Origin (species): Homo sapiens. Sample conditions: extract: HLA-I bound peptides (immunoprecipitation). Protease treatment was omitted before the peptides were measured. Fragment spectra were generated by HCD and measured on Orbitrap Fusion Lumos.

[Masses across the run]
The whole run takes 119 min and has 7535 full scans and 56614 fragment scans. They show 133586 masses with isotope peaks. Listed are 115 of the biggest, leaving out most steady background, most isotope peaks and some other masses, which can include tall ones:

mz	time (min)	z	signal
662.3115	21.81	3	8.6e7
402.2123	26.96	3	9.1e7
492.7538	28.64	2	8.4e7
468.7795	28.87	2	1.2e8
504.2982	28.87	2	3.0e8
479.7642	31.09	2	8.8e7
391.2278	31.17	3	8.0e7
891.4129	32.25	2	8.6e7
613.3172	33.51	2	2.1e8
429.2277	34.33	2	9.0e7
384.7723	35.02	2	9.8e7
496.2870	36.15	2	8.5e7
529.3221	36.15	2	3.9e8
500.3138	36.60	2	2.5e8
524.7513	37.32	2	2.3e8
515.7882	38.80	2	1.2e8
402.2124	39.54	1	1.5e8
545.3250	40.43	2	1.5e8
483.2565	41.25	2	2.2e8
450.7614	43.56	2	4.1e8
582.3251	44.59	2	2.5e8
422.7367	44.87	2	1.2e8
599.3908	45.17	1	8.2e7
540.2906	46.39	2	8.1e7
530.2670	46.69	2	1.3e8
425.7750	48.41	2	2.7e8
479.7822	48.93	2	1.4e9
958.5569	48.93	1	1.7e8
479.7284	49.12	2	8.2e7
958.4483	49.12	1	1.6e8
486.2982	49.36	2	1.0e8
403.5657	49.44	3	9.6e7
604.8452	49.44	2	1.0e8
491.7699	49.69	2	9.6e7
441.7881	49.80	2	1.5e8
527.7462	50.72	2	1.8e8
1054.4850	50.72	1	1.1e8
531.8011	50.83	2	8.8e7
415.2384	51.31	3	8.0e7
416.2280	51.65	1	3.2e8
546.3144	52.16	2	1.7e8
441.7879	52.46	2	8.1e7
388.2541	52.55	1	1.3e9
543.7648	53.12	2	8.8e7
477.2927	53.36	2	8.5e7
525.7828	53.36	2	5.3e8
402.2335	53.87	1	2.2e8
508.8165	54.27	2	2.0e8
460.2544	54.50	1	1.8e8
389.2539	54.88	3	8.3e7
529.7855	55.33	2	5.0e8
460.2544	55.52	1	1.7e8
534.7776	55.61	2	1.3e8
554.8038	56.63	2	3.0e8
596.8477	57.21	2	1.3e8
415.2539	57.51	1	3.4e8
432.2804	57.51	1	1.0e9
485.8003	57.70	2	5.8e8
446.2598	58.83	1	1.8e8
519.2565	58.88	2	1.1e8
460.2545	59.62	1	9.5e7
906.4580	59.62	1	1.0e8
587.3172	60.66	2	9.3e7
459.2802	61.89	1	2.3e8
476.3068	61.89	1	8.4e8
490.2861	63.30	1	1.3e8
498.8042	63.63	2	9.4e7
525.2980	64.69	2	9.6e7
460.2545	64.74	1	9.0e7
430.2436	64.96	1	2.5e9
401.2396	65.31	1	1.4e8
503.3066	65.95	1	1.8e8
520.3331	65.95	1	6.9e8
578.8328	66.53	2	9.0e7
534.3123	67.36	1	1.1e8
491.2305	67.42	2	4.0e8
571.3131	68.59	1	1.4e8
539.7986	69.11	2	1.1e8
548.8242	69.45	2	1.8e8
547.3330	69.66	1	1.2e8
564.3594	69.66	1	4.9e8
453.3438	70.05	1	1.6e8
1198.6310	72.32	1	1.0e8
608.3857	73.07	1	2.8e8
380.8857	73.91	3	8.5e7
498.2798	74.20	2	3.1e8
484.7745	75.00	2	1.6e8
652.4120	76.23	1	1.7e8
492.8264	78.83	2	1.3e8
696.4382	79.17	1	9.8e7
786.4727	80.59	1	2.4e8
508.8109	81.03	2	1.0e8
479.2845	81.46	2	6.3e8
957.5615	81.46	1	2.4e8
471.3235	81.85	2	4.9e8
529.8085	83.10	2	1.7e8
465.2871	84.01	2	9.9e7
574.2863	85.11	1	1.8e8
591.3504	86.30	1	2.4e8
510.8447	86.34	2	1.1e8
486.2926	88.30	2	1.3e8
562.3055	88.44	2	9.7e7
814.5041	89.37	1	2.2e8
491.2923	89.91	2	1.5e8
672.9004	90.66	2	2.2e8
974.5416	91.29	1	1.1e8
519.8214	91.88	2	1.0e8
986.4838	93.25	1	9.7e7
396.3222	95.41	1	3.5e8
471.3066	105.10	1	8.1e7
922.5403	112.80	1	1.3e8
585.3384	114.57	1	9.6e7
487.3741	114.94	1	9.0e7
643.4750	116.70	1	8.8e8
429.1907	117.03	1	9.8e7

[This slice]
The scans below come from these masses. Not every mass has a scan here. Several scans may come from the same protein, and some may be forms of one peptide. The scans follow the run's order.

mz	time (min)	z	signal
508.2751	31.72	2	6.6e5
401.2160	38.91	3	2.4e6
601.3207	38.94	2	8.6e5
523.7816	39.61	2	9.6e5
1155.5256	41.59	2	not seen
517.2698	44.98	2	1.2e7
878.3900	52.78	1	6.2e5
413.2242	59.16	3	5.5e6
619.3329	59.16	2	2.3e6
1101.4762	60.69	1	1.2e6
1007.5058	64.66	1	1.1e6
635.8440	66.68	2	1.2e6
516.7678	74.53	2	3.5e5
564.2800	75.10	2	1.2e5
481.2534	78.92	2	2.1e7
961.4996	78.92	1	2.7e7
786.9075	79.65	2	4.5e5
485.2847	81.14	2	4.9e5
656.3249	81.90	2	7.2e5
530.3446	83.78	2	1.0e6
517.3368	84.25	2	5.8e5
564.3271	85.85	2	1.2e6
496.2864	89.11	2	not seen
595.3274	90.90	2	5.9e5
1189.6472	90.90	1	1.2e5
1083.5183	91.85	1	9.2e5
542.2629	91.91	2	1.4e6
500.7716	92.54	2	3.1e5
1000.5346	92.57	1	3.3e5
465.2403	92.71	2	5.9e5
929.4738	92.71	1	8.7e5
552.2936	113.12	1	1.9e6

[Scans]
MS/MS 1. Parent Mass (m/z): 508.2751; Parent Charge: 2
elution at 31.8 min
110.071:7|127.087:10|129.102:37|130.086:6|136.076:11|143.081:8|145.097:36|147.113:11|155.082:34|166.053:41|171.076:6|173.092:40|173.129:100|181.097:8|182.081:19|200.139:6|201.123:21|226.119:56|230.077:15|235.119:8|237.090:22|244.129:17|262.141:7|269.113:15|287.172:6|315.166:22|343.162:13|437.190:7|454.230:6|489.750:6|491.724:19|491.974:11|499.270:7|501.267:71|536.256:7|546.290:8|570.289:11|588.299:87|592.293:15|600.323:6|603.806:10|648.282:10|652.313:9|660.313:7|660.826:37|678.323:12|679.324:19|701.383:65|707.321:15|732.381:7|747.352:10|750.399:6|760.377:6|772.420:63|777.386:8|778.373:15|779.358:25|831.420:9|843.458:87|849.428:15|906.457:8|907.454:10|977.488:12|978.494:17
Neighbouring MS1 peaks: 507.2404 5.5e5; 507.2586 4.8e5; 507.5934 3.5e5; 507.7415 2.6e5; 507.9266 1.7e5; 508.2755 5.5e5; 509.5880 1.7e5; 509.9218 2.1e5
Annotation: 173.13 internal LS-CO; 843.46 y8; 588.30 y5; 501.27 y4; 701.38 y6; 772.42 y7; 226.12 b3-H2O; 173.09 b2; 129.10 y1-H2O; 145.10 a2; 155.08 b2-H2O; 315.17 b4; 201.12 internal LS; 244.13 b3; 147.11 y1; 570.29 y5-H2O; 143.08 internal AA; 499.27 parent-H2O++; 130.09 y1-NH3; 287.17 a4
Putative peptide: ATAALSPQEK
Est. probability: 99%
From: Tensin-1 (TNS1, Q9HBL0)

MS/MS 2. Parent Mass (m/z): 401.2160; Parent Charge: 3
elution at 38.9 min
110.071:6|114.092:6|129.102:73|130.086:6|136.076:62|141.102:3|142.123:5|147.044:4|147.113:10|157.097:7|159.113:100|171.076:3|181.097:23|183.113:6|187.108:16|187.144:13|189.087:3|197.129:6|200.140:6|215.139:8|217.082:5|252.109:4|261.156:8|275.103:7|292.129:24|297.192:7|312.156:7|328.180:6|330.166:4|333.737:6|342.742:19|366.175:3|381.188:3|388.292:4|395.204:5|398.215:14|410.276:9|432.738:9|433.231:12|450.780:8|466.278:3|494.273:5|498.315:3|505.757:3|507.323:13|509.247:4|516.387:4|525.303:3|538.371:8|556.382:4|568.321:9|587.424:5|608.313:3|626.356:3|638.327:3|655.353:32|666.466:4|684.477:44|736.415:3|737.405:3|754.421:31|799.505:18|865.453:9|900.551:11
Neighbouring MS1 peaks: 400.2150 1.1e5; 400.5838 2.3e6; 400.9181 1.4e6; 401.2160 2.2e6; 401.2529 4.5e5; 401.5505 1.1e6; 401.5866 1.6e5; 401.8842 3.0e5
Annotation: 129.10 a2; 136.08 imm(Y); 655.35 y6; 754.42 y7; 292.13 internal YQ; 398.22 y3; 433.23 y8-NH3++; 147.11 y1; 432.74 y8-H2O++; 568.32 y5; 865.45 y8-NH3; 261.16 y2; 157.10 b2; 110.07 imm(H); 130.09 y1-NH3; 328.18 y6++; 395.20 internal SGLH; 494.27 y4-NH3; 252.11 internal HN; 638.33 y6-NH3; 736.42 y7-H2O; 381.19 y3-NH3
Putative peptide: GVYQVSGLHNK
Est. probability: 99%
From: Tensin-1 (TNS1, Q9HBL0)
Likely also present: SVLTDPAKLKK, 3+, precursor 400.58. Ions: 187.11 b2; 388.29 y3; 516.39 y4; 587.42 y5; 684.48 y6; 799.51 y7; 900.55 y8

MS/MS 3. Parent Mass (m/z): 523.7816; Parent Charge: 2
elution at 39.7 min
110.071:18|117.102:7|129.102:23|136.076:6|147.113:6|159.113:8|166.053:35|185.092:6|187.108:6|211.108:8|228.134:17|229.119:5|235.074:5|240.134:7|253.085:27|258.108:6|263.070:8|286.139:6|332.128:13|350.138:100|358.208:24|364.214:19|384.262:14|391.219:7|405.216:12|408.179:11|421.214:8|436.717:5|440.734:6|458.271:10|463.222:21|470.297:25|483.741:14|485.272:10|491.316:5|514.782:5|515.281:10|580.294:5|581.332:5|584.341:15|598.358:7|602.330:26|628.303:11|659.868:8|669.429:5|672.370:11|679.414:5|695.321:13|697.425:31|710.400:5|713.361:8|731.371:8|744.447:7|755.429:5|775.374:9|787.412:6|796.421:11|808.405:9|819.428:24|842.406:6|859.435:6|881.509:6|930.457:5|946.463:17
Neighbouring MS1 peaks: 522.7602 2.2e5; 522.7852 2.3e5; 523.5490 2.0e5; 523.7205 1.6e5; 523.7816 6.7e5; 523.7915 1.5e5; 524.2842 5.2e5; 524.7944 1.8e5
Annotation: 350.14 y3; 166.05 y1; 697.43 b6; 253.09 y2; 470.30 internal KEVL; 819.43 y7; 463.22 y4; 228.13 b2; 584.34 b5; 332.13 y3-H2O; 485.27 b4; 211.11 b2-NH3; 185.09 internal PS; 881.51 b8; 286.14 y3-CH4SO; 930.46 y8-NH3; 679.41 b6-H2O; 229.12 internal EV; 755.43 y7-CH4SO; 669.43 a6; 235.07 y2-H2O
Putative peptide: VQKEVLPSM(ox)
Est. probability: 99%
From: G1/S-specific cyclin-D1 (CCND1, P24385)
Likely also present: VSQEPFPNK, 2+, precursor 523.27. Ions: 147.11 y1; 187.11 b2; 358.21 y3; 602.33 y5; 731.37 y6; 859.44 y7; 946.46 y8

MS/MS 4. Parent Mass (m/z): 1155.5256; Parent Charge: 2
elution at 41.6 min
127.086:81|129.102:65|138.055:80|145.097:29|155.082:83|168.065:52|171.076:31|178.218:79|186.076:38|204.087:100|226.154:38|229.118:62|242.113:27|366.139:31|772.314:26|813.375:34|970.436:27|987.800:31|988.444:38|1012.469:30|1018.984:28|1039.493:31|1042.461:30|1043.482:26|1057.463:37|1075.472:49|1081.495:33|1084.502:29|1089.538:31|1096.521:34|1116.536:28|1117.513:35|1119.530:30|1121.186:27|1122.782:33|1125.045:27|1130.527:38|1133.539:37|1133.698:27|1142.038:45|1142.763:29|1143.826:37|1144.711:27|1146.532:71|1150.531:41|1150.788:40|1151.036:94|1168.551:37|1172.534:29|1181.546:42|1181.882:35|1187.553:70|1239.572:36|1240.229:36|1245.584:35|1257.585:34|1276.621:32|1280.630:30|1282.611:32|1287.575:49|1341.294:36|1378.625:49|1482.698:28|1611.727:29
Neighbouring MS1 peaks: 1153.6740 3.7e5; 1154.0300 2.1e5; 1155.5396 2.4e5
Annotation: -
Putative peptide: no reliable match

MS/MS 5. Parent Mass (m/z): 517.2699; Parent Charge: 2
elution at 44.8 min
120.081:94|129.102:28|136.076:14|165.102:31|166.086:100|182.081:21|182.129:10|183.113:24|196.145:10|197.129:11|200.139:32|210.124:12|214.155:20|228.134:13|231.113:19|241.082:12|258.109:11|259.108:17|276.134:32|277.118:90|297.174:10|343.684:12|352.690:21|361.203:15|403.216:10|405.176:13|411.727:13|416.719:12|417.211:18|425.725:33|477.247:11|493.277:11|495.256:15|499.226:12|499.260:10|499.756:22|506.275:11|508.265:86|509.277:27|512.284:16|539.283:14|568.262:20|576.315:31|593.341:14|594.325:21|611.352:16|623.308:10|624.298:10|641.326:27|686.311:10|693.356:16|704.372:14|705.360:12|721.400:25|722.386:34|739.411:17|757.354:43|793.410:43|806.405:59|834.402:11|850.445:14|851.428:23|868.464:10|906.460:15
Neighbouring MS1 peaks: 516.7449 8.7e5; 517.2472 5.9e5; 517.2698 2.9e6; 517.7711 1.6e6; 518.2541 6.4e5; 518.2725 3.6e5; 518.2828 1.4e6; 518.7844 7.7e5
Annotation: 166.09 y1; 120.08 imm(F); 277.12 y2-H2O; 508.27 parent-H2O++; 806.41 y7; 722.39 b7-NH3; 425.73 b8-H2O++; 200.14 a2; 721.40 b7-H2O; 851.43 b8-NH3; 594.33 b6-NH3; 739.41 b7; 611.35 b6; 361.20 b7-H2O++; 593.34 b6-H2O; 850.45 b8-H2O; 228.13 b2; 405.18 y3-H2O; 210.12 b2-H2O; 493.28 b5-NH3; 258.11 internal QE; 297.17 b6-H2O++
Putative peptide: QVKGPTQEF
Est. probability: 99%
From: Alpha-2-macroglobulin (A2M, P01023)

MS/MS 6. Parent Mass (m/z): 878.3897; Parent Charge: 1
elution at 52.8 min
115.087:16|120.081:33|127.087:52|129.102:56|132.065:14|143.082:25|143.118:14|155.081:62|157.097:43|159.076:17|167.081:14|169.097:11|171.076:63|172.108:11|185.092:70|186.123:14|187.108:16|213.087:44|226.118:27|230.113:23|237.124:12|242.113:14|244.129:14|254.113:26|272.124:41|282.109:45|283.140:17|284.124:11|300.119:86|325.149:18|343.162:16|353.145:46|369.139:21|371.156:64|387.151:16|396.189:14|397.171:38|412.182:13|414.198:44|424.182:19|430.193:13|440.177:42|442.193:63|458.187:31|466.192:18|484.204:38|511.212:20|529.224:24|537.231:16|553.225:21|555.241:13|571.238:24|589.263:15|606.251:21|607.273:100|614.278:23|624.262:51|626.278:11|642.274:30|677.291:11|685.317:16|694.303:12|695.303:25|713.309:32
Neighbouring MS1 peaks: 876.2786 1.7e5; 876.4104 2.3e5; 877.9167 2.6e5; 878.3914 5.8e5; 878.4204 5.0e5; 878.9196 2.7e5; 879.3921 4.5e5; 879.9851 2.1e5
Annotation: 607.27 y6; 300.12 internal SPD; 185.09 b2; 371.16 internal PDSA; 442.19 internal PDSAA; 624.26 b7-H2O; 282.11 internal SPD-H2O; 157.10 a2; 272.12 b3; 397.17 internal PSPD; 484.20 b5; 120.08 imm(F); 713.31 b8; 642.27 b7; 695.30 b8-H2O; 571.24 b6; 230.11 internal SAA; 614.28 a7; 553.23 b6-H2O; 466.19 b5-H2O; 685.32 a8; 387.15 internal SPDS; 589.26 y6-H2O; 244.13 a3; 555.24 internal PSPDSA; 237.12 y2; 694.30 y7
Putative peptide: SPSPDSAAF
Est. probability: 99%
From: Tensin-1 (TNS1, Q9HBL0)

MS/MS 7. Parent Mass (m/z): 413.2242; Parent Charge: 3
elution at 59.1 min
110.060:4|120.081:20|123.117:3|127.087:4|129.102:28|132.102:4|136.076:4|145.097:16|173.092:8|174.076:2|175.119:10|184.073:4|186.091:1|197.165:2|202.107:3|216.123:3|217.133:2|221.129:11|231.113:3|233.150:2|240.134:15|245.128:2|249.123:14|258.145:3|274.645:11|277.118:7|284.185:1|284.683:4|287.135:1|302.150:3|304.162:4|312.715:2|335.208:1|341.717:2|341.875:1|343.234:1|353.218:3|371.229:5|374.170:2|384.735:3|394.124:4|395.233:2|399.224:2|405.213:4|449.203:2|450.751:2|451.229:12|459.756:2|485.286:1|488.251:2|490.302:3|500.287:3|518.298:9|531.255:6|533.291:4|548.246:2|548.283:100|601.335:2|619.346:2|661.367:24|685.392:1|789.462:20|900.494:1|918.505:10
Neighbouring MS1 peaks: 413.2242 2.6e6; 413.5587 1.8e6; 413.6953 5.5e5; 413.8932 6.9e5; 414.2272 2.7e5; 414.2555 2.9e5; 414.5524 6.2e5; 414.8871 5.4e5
Annotation: 548.28 y4; 661.37 y5; 120.08 imm(F); 789.46 y6; 145.10 a2; 240.13 internal EK-H2O; 249.12 internal TF; 451.23 y3; 221.13 internal TF-CO; 274.65 y4++; 175.12 y1; 918.51 y7; 518.30 internal FEKI; 173.09 b2; 277.12 internal FE; 531.26 y4-NH3; 371.23 internal EKI; 304.16 y2; 533.29 y8++; 405.21 internal FEK; 353.22 internal EKI-H2O; 258.15 internal EK; 302.15 b3-H2O; 231.11 internal TF-H2O; 395.23 y6++; 450.75 y7-H2O++; 245.13 internal PF; 217.13 internal PF-CO; 449.20 b4; 374.17 internal PFE; 459.76 y7++; 900.49 y7-H2O; 287.14 y2-NH3
Putative peptide: ATFEKIPFER
Est. probability: 99%
From: Fatty acyl-CoA reductase 2 (FAR2, Q96K12)

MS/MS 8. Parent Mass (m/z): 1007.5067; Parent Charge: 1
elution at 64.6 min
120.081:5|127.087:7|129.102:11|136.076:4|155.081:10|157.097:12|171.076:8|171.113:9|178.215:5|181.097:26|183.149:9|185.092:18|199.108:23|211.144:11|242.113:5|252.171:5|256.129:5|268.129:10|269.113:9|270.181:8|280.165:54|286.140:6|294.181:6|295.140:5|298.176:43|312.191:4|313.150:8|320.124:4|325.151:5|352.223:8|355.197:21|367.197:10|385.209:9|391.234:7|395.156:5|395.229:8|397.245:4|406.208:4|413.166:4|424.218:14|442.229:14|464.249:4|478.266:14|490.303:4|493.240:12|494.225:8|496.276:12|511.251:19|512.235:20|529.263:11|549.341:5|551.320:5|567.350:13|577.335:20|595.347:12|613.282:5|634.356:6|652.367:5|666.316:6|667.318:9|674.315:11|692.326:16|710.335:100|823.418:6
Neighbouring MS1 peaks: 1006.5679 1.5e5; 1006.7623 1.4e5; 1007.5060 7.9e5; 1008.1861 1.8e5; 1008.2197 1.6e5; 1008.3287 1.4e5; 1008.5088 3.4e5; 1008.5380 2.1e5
Annotation: 710.34 y7; 298.18 b3; 181.10 internal PT-H2O; 199.11 internal PT; 355.20 internal PTVG; 577.34 b6-H2O; 512.24 y5; 185.09 b2; 692.33 y7-H2O; 442.23 internal PTVGS; 478.27 b5-H2O; 567.35 a6; 157.10 a2; 595.35 b6; 496.28 b5; 211.14 internal PL; 529.26 internal PTVGSS; 171.11 internal PT-CO; 183.15 internal PL-CO; 269.11 y2; 395.23 b4; 494.23 y5-H2O; 270.18 a3; 823.42 y8; 294.18 internal LPT-H2O; 634.36 b7-H2O; 395.16 y4-H2O; 652.37 b7; 613.28 y6; 413.17 y4; 136.08 imm(Y); 312.19 internal LPT
Putative peptide: SPLPTVGSSY
Est. probability: 99%
From: Tensin-1 (TNS1, Q9HBL0)

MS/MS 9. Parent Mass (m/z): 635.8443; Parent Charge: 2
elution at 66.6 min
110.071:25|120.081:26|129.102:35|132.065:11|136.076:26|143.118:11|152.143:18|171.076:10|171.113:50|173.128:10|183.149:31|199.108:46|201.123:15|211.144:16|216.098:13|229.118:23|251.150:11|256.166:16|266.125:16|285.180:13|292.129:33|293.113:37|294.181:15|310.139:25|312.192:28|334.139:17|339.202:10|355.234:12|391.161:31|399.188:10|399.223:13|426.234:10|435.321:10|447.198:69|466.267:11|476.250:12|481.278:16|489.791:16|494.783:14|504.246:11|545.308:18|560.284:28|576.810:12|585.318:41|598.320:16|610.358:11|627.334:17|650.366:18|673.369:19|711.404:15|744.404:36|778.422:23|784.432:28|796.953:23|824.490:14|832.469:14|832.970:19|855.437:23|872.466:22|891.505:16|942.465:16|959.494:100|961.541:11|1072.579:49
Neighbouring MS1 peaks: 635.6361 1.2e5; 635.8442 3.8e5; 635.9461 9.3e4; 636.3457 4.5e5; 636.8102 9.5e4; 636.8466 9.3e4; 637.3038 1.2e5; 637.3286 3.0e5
Annotation: 959.49 y8; 447.20 y3; 171.11 a2; 1072.58 y9; 199.11 b2; 585.32 y10++; 293.11 y2-NH3; 744.40 y6; 292.13 y2-H2O; 183.15 internal PL-CO; 560.28 y4; 312.19 b3; 136.08 imm(Y); 310.14 y2; 110.07 imm(H); 855.44 y7-NH3; 872.47 y7; 673.37 y5; 545.31 b10++; 627.33 parent-NH3++; 266.13 internal HQ; 211.14 internal PL; 481.28 b9++; 598.32 b6; 942.47 y8-NH3; 711.40 b7; 294.18 b3-H2O; 201.12 internal LS; 824.49 b8; 399.22 b4; 216.10 internal SQ; 576.81 y10-NH3++; 961.54 b9; 251.15 internal IH; 610.36 internal PLSQAI; 426.23 internal PLSQ; 173.13 internal LS-CO
Putative peptide: TPLSQAIIHQY
Est. probability: 99%
From: Inner centromere protein (INCENP, Q9NQS7)

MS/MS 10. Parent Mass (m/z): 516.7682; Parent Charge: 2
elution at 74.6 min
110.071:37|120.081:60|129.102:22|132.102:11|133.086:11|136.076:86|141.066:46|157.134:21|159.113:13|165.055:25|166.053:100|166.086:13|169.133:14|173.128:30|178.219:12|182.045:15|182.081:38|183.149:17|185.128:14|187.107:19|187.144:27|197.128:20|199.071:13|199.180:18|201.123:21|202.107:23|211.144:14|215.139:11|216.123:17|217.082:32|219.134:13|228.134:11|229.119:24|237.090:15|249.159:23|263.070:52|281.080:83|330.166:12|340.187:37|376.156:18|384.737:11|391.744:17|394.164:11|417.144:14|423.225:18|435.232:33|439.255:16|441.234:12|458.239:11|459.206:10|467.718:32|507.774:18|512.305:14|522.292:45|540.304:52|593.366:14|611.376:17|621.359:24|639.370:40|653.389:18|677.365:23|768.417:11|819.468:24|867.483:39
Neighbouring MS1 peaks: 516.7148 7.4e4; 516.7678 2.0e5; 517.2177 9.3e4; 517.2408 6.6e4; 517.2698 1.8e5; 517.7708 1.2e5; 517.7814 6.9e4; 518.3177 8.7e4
Annotation: 166.05 y1; 281.08 y2; 263.07 y2-H2O; 540.30 b5; 522.29 b5-H2O; 639.37 b6; 867.48 b8; 340.19 internal PLE; 217.08 y2-CH4SO; 621.36 b6-H2O; 197.13 b2; 653.39 internal PLETVL; 376.16 y3-H2O; 611.38 a6; 439.26 b4; 169.13 a2; 512.31 a5; 330.17 y3-CH4SO; 441.23 internal PLET; 394.16 y3
Putative peptide: VPLETVLDM(ox)
Est. probability: 99%
From: Adenylate kinase isoenzyme 1 (AK1, P00568)

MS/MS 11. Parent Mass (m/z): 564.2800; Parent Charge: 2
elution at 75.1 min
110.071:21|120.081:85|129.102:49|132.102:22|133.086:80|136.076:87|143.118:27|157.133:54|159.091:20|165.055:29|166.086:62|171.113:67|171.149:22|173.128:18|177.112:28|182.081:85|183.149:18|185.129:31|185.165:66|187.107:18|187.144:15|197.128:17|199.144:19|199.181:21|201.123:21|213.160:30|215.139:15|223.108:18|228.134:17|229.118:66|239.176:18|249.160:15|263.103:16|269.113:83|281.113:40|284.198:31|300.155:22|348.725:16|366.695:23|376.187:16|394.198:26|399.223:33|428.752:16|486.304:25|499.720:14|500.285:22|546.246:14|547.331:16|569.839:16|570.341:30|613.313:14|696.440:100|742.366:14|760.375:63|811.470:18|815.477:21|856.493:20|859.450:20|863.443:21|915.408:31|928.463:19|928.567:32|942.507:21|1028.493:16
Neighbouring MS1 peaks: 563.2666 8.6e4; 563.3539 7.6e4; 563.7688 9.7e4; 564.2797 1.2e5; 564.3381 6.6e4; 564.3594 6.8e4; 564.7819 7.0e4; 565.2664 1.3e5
Annotation: 136.08 imm(Y); 120.08 imm(F); 182.08 y1; 269.11 y2; 760.38 b6; 110.07 imm(H); 859.45 b7; 928.46 b8-H2O; 197.13 b2-H2O; 215.14 b2; 187.14 a2; 613.31 b5; 742.37 b6-H2O; 546.25 internal FHNF
Putative peptide: LTFHNFVSY
Est. probability: 90%
From: 1-phosphatidylinositol 4,5-bisphosphate phosphodiesterase beta-2 (PLCB2, Q00722)

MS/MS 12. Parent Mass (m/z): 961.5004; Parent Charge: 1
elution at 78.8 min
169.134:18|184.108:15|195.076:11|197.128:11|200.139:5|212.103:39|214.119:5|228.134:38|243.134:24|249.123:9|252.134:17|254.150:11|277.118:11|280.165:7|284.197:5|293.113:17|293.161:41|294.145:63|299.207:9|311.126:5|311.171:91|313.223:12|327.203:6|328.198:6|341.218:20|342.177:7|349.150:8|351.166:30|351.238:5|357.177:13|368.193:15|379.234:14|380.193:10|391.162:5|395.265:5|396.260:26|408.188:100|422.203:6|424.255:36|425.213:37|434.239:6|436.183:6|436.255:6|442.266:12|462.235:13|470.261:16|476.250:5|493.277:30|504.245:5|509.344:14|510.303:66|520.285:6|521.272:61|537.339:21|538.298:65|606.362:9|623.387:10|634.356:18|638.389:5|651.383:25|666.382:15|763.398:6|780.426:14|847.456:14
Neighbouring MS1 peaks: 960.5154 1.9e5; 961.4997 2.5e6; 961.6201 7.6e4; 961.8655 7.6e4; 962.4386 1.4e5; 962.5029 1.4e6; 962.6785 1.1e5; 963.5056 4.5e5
Annotation: 408.19 b5-NH3; 311.17 b3; 510.30 a6; 538.30 b6; 521.27 b6-NH3; 212.10 b2; 228.13 internal GGL; 425.21 b5; 424.26 internal PVGGL; 351.17 b4-NH3; 651.38 b7; 243.13 internal LE; 537.34 internal PVGGLL; 341.22 internal GGLL; 634.36 b7-NH3; 169.13 internal PV-CO; 293.11 y2-H2O; 368.19 b4; 184.11 a2; 847.46 y8; 780.43 b8; 197.13 internal PV; 254.15 internal PVG; 623.39 a7; 520.29 b6-H2O; 763.40 b8-NH3; 327.20 internal VGGL; 284.20 internal GLL; 311.13 y2; 214.12 internal VGG
Putative peptide: NPVGGLLEY
Est. probability: 99%
From: Double-stranded RNA-specific adenosine deaminase (ADAR, P55265)

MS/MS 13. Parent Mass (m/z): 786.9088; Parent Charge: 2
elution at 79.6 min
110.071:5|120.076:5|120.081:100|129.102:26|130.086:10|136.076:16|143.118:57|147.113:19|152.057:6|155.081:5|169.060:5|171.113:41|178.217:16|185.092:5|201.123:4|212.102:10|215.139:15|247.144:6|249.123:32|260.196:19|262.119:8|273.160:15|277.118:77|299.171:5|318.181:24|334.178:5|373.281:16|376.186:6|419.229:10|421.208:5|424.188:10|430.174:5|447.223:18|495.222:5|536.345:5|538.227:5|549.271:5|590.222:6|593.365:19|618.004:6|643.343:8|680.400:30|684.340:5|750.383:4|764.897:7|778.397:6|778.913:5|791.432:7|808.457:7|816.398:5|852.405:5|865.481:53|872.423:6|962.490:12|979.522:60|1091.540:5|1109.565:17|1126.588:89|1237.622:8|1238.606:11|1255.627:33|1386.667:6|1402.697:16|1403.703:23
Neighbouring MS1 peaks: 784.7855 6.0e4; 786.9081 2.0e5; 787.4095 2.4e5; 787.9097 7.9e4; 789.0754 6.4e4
Annotation: 120.08 imm(F); 1126.59 y10; 277.12 internal FE; 979.52 y9; 143.12 a2; 865.48 y8; 171.11 b2; 1255.63 y11; 249.12 internal FE-CO; 680.40 y6; 129.10 y1-H2O; 318.18 b3; 1403.70 y12 iso1; 147.11 y1; 260.20 y2; 593.37 y5; 447.22 b4; 1109.57 y10-NH3; 136.08 imm(Y); 373.28 y3; 1402.70 y12; 962.49 y9-NH3; 1238.61 y11-NH3; 424.19 internal FEF; 130.09 y1-NH3; 419.23 a4; 1237.62 y11-H2O; 262.12 internal FN; 808.46 y7; 791.43 y7-NH3; 778.40 parent-NH3++; 247.14 internal VF; 376.19 internal VFE; 421.21 internal SGYL; 538.23 internal FEFN; 536.35 y4; 334.18 internal GYL
Putative peptide: AVFEFNGQSGYLLK
Est. probability: 99%
From: 1-phosphatidylinositol 4,5-bisphosphate phosphodiesterase beta-2 (PLCB2, Q00722)

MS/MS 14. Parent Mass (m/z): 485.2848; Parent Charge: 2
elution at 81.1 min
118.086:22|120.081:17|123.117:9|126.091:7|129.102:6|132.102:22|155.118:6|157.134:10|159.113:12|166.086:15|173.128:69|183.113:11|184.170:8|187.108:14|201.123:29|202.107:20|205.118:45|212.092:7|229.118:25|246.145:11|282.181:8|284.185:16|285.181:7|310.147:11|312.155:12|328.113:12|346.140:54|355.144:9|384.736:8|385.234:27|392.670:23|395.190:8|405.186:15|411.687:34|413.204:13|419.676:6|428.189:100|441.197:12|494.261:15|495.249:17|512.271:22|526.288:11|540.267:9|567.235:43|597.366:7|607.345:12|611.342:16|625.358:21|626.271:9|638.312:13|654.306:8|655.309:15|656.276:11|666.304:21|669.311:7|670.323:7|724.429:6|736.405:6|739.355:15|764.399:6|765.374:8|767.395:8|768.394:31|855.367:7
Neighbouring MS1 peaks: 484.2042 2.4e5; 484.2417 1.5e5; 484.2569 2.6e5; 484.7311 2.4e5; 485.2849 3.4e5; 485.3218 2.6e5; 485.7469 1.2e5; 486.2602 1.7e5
Annotation: 229.12 y2-NH3; 132.10 y1; 625.36 b6; 607.35 b6-H2O; 526.29 b5; 246.15 y2; 724.43 b7
Putative peptide: IPVDTVVNL
Est. probability: 75%
Lower-ranked matches: something unlisted [25%]
From: Fatty acyl-CoA reductase 2 (FAR2, Q96K12), if the peptide is right

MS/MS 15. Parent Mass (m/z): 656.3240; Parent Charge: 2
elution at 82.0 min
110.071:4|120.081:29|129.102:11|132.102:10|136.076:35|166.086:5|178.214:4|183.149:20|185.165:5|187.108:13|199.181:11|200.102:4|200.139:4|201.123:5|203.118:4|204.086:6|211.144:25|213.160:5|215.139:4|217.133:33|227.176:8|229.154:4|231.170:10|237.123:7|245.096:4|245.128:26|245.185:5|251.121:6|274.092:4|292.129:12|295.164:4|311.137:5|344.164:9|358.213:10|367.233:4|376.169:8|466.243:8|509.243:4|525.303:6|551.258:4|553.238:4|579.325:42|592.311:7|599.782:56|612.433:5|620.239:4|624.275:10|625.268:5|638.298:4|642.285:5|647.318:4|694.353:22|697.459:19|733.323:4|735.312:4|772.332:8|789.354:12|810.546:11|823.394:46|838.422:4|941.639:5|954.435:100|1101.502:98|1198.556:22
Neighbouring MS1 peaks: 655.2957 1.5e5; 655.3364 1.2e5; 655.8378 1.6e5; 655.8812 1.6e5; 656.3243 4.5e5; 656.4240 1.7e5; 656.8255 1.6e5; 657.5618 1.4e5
Annotation: 954.44 y7; 1101.50 y8; 599.78 y9++; 823.39 y6; 579.33 y4; 136.08 imm(Y); 217.13 internal PF-CO; 120.08 imm(F); 245.13 internal PF; 211.14 b2; 694.35 y5; 1198.56 y9; 183.15 a2; 292.13 y2-H2O; 358.21 b3; 376.17 internal PFM; 466.24 y3; 620.24 internal PFMED; 733.32 b6; 551.26 y8++; 647.32 parent-H2O++
Putative peptide: LPFMEDLRQY
Est. probability: 99%
From: X-ray repair cross-complementing protein 5 (XRCC5, P13010)

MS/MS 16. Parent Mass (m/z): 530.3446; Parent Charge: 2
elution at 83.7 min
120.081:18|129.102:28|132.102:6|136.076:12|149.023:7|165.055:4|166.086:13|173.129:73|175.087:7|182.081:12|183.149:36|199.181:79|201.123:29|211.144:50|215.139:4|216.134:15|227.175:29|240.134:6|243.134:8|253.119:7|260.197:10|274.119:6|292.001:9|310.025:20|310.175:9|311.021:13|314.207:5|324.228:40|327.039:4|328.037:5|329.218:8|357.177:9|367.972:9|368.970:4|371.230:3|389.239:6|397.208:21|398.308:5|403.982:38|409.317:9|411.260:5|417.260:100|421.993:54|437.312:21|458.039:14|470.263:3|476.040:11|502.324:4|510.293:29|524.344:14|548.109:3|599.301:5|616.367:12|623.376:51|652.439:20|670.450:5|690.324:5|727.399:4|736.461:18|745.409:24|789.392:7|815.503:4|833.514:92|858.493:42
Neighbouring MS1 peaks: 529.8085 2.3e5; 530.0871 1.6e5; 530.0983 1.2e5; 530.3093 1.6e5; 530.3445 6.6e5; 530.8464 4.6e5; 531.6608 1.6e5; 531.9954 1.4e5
Annotation: 417.26 y7++; 833.51 y7; 199.18 a2; 173.13 internal IS-CO; 623.38 y5; 211.14 internal LP; 324.23 b3; 183.15 internal LP-CO; 510.29 y4; 227.18 b2; 201.12 internal IS; 397.21 y3; 437.31 b4; 652.44 internal PLIISK; 736.46 y6; 216.13 internal SK; 524.34 internal PLIIS; 136.08 imm(Y); 182.08 y1; 409.32 a4; 310.18 y2; 329.22 internal ISK; 314.21 internal IIS; 815.50 y7-H2O
Putative peptide: ILPLIISKY
Est. probability: 99%
From: Acetyl-coenzyme A transporter 1 (SLC33A1, O00400)

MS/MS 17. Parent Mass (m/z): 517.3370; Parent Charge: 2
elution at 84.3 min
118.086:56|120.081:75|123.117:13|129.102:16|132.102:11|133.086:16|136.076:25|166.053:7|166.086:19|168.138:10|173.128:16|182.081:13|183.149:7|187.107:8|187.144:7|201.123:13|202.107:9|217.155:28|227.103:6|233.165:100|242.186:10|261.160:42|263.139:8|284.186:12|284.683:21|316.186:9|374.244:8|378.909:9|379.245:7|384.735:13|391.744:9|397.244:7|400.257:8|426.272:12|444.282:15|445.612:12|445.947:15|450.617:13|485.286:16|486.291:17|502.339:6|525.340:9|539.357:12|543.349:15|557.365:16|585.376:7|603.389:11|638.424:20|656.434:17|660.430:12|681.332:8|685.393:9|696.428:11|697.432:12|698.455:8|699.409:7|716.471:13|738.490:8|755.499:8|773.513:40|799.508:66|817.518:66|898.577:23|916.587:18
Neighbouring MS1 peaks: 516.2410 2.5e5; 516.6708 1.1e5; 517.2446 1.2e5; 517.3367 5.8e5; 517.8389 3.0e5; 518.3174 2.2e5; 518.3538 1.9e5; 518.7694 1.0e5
Annotation: 233.17 a2; 120.08 imm(F); 817.52 b7; 799.51 b7-H2O; 118.09 y1; 261.16 b2; 773.51 y7; 217.16 y2; 898.58 b8-H2O; 916.59 b8; 173.13 internal TV-CO; 444.28 internal KTLT; 716.47 b6; 201.12 internal TV; 660.43 y6; 603.39 b5; 242.19 internal LK; 316.19 internal TLT; 374.24 b3; 698.46 b6-H2O; 755.50 y7-H2O; 400.26 b7-H2O++; 585.38 b5-H2O; 502.34 b4
Putative peptide: FLLKTLTVV
Est. probability: 99%
From: 1-phosphatidylinositol 4,5-bisphosphate phosphodiesterase beta-2 (PLCB2, Q00722)

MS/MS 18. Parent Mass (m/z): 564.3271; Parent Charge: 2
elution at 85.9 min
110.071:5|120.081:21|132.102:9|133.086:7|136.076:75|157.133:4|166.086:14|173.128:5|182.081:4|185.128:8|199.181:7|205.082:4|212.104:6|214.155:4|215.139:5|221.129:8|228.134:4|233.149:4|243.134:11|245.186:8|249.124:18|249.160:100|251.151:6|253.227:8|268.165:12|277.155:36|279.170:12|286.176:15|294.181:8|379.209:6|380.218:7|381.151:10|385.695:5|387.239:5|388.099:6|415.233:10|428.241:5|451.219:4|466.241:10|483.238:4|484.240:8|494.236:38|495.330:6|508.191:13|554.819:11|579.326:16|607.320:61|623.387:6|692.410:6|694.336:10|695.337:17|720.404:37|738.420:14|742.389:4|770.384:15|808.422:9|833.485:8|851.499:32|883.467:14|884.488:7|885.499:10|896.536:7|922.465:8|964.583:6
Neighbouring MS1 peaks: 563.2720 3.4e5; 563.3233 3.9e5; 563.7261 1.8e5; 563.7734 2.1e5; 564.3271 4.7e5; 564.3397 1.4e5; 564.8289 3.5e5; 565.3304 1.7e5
Annotation: 249.16 a2; 136.08 imm(Y); 494.24 internal LDQH; 720.40 y6-H2O; 277.16 b2; 851.50 y7; 770.38 b6; 883.47 b7; 738.42 y6; 381.15 internal DQH; 132.10 y1; 245.19 y2; 833.49 y7-H2O; 379.21 internal QHI; 964.58 y8; 495.33 y4; 623.39 y5; 251.15 internal HI; 385.70 b6++; 110.07 imm(H); 742.39 a6
Putative peptide: YLLDQHILI
Est. probability: 99%
From: Phosphatidylinositol 3,4,5-trisphosphate 5-phosphatase 1 (INPP5D, Q92835)

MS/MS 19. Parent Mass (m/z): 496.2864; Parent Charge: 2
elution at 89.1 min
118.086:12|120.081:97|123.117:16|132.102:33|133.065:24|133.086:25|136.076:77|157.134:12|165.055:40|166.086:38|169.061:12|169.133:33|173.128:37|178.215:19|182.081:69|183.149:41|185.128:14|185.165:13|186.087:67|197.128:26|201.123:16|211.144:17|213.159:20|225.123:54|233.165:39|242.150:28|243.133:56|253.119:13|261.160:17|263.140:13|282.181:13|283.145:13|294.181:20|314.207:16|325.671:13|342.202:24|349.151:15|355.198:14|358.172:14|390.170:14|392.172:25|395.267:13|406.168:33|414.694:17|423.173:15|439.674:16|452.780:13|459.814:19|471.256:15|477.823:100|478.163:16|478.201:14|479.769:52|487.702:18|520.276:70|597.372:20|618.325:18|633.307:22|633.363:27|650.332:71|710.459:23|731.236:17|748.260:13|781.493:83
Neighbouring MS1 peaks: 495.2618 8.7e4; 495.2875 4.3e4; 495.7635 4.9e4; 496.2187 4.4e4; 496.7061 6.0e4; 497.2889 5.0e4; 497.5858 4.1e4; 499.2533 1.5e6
Annotation: -
Putative peptide: not identified

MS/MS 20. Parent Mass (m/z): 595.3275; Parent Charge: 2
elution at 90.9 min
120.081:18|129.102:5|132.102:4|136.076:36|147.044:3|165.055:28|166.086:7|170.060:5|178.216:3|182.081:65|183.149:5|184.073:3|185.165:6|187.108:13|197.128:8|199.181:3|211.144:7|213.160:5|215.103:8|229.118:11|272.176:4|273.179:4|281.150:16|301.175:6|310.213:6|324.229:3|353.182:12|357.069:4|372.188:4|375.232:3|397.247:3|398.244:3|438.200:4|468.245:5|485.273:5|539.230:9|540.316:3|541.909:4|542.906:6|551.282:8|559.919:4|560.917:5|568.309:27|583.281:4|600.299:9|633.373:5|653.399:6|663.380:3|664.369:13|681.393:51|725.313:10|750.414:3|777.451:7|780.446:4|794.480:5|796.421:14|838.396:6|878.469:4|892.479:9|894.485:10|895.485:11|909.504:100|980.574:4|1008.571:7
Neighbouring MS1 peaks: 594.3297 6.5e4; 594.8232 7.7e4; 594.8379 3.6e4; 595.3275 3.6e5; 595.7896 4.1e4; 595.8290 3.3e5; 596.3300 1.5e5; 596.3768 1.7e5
Annotation: 909.50 b9; 182.08 y1; 681.39 b7; 136.08 imm(Y); 568.31 b6; 281.15 y2; 187.11 internal VS; 664.37 b7-NH3; 229.12 internal LD; 892.48 b9-NH3; 197.13 internal PV; 551.28 b6-NH3; 215.10 internal DV; 1008.57 b10; 211.14 b2; 777.45 b8-NH3; 310.21 b3; 653.40 a7; 183.15 a2; 794.48 b8; 372.19 internal SGNL; 980.57 a10; 540.32 a6; 663.38 b7-H2O; 397.25 b4
Putative peptide: LPVSGNLLDVY
Est. probability: 99%
From: Transcription factor E3 (TFE3, P19532)

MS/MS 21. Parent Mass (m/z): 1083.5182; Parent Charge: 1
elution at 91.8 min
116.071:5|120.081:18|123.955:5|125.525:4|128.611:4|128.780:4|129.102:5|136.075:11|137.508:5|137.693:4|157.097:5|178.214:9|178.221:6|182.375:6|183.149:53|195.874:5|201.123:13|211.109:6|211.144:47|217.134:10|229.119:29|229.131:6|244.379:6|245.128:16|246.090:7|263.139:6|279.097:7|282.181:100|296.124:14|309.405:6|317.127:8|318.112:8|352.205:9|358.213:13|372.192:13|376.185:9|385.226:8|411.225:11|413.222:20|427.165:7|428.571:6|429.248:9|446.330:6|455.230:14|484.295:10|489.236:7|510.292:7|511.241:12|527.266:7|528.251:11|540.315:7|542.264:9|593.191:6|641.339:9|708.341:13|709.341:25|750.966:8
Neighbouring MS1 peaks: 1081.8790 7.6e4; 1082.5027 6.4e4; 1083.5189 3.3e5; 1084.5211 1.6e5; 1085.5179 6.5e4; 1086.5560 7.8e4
Annotation: 229.12 b2; 120.08 imm(F); 296.12 y2; 455.23 b4-H2O; 201.12 a2; 708.34 y6; 136.08 imm(Y); 376.19 b3; 427.17 y3
Putative peptide: EVFPLAMNY
Est. probability: 98%
From: G1/S-specific cyclin-D1 (CCND1, P24385) (or a close relative)

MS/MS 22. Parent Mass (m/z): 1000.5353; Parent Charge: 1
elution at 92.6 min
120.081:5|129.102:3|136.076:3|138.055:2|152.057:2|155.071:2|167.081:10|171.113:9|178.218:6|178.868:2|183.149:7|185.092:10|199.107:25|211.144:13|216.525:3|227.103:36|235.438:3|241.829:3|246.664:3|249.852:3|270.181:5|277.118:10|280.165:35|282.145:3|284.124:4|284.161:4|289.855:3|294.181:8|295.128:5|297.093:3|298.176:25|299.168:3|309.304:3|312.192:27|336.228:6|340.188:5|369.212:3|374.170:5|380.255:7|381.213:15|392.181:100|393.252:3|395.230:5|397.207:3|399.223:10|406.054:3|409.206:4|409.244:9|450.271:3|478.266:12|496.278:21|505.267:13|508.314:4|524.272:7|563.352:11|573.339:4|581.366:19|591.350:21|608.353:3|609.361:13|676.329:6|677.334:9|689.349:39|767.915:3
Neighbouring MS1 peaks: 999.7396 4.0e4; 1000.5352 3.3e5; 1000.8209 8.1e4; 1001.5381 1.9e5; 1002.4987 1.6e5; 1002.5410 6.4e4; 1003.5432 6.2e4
Annotation: 392.18 y3; 689.35 y6; 227.10 internal PE; 280.17 internal IPS-H2O; 312.19 b3; 298.18 internal IPS; 199.11 b2; 591.35 b6-H2O; 496.28 b5; 581.37 a6; 609.36 b6; 505.27 y4; 211.14 internal PI; 478.27 b5-H2O; 185.09 internal PS; 277.12 y2-H2O; 167.08 internal PS-H2O; 171.11 a2; 409.24 b4; 524.27 internal PSLPE; 183.15 internal PI-CO; 120.08 imm(F); 295.13 y2; 395.23 internal PIPS; 374.17 y3-H2O; 340.19 internal LPE; 508.31 internal PIPSL
Putative peptide: TPIPSLPEF
Est. probability: 99%
From: Tensin-1 (TNS1, Q9HBL0)

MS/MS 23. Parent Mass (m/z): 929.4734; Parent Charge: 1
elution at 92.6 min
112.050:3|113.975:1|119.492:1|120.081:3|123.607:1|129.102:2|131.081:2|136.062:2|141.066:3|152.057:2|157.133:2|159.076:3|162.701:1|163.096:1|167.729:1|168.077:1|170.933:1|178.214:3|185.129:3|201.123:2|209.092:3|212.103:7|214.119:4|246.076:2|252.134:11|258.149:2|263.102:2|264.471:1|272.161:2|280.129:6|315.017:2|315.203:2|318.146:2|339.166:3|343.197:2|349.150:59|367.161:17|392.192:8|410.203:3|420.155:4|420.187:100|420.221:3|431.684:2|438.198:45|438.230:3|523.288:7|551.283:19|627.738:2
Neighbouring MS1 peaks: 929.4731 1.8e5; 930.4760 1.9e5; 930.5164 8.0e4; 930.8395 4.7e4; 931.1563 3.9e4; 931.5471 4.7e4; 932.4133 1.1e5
Annotation: 420.19 b5-H2O; 349.15 b4-H2O; 438.20 b5; 551.28 b6; 367.16 b4; 252.13 a3; 523.29 a6; 280.13 b3; 214.12 internal VN; 410.20 a5; 339.17 a4; 159.08 internal AS; 209.09 b2; 185.13 internal AI; 120.08 imm(F); 141.07 internal AS-H2O; 131.08 internal AS-CO; 343.20 internal ASAI; 272.16 internal SAI; 157.13 internal AI-CO
Putative peptide: (pyro)-QPASAIVNF
Est. probability: 99%
From: Tensin-1 (TNS1, Q9HBL0) (or a close relative)

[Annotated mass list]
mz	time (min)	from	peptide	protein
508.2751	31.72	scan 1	ATAALSPQEK	TNS1
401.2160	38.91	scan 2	GVYQVSGLHNK	TNS1
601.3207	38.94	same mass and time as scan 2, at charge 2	GVYQVSGLHNK	TNS1
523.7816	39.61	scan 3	VQKEVLPSM(ox)	CCND1
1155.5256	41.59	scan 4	not assigned	-
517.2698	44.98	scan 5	QVKGPTQEF	A2M
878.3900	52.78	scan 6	SPSPDSAAF	TNS1
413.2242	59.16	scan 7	ATFEKIPFER	FAR2
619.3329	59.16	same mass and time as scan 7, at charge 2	ATFEKIPFER	FAR2
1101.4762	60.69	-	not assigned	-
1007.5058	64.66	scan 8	SPLPTVGSSY	TNS1
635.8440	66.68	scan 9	TPLSQAIIHQY	INCENP
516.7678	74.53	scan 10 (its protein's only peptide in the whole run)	VPLETVLDM(ox)	AK1 (rests on one peptide)
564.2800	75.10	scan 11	LTFHNFVSY	PLCB2
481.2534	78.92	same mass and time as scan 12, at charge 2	NPVGGLLEY	ADAR
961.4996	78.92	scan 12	NPVGGLLEY	ADAR
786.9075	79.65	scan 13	AVFEFNGQSGYLLK	PLCB2
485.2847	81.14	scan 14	IPVDTVVNL (uncertain)	FAR2, if the peptide is right
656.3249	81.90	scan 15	LPFMEDLRQY	XRCC5
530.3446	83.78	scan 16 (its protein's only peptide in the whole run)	ILPLIISKY	SLC33A1 (rests on one peptide)
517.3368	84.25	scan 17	FLLKTLTVV	PLCB2
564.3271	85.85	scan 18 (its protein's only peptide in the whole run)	YLLDQHILI	INPP5D (rests on one peptide)
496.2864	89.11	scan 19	not assigned	-
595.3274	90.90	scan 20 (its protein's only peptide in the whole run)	LPVSGNLLDVY	TFE3 (rests on one peptide)
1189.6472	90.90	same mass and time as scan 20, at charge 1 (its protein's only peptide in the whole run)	LPVSGNLLDVY	TFE3 (rests on one peptide)
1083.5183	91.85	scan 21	EVFPLAMNY	CCND1 (or a close relative)
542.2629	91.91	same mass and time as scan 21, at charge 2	EVFPLAMNY	CCND1 (or a close relative)
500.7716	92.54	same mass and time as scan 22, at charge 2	TPIPSLPEF	TNS1
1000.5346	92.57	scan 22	TPIPSLPEF	TNS1
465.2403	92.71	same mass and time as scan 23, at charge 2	(pyro)-QPASAIVNF	TNS1 (or a close relative)
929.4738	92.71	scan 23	(pyro)-QPASAIVNF	TNS1 (or a close relative)
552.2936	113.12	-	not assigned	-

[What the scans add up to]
- Scans 1, 2, 6, 8, 22 and 23: 6 peptides of Tensin-1 (TNS1, Q9HBL0). These scans cover residues 553-562, 813-821, 1239-1248, 1356-1366, 1473-1481 and 1819-1827 of its 1839 residues. 1 of the peptides could also come from a close relative.
- Scans 3 and 21: 2 peptides of G1/S-specific cyclin-D1 (CCND1, P24385). These scans cover residues 48-56 and 76-84 of its 295 residues. 1 of the peptides could also come from a close relative.
- Scans 11, 13 and 17: 3 peptides of 1-phosphatidylinositol 4,5-bisphosphate phosphodiesterase beta-2 (PLCB2, Q00722). These scans cover residues 94-102, 110-118 and 644-657 of its 1185 residues.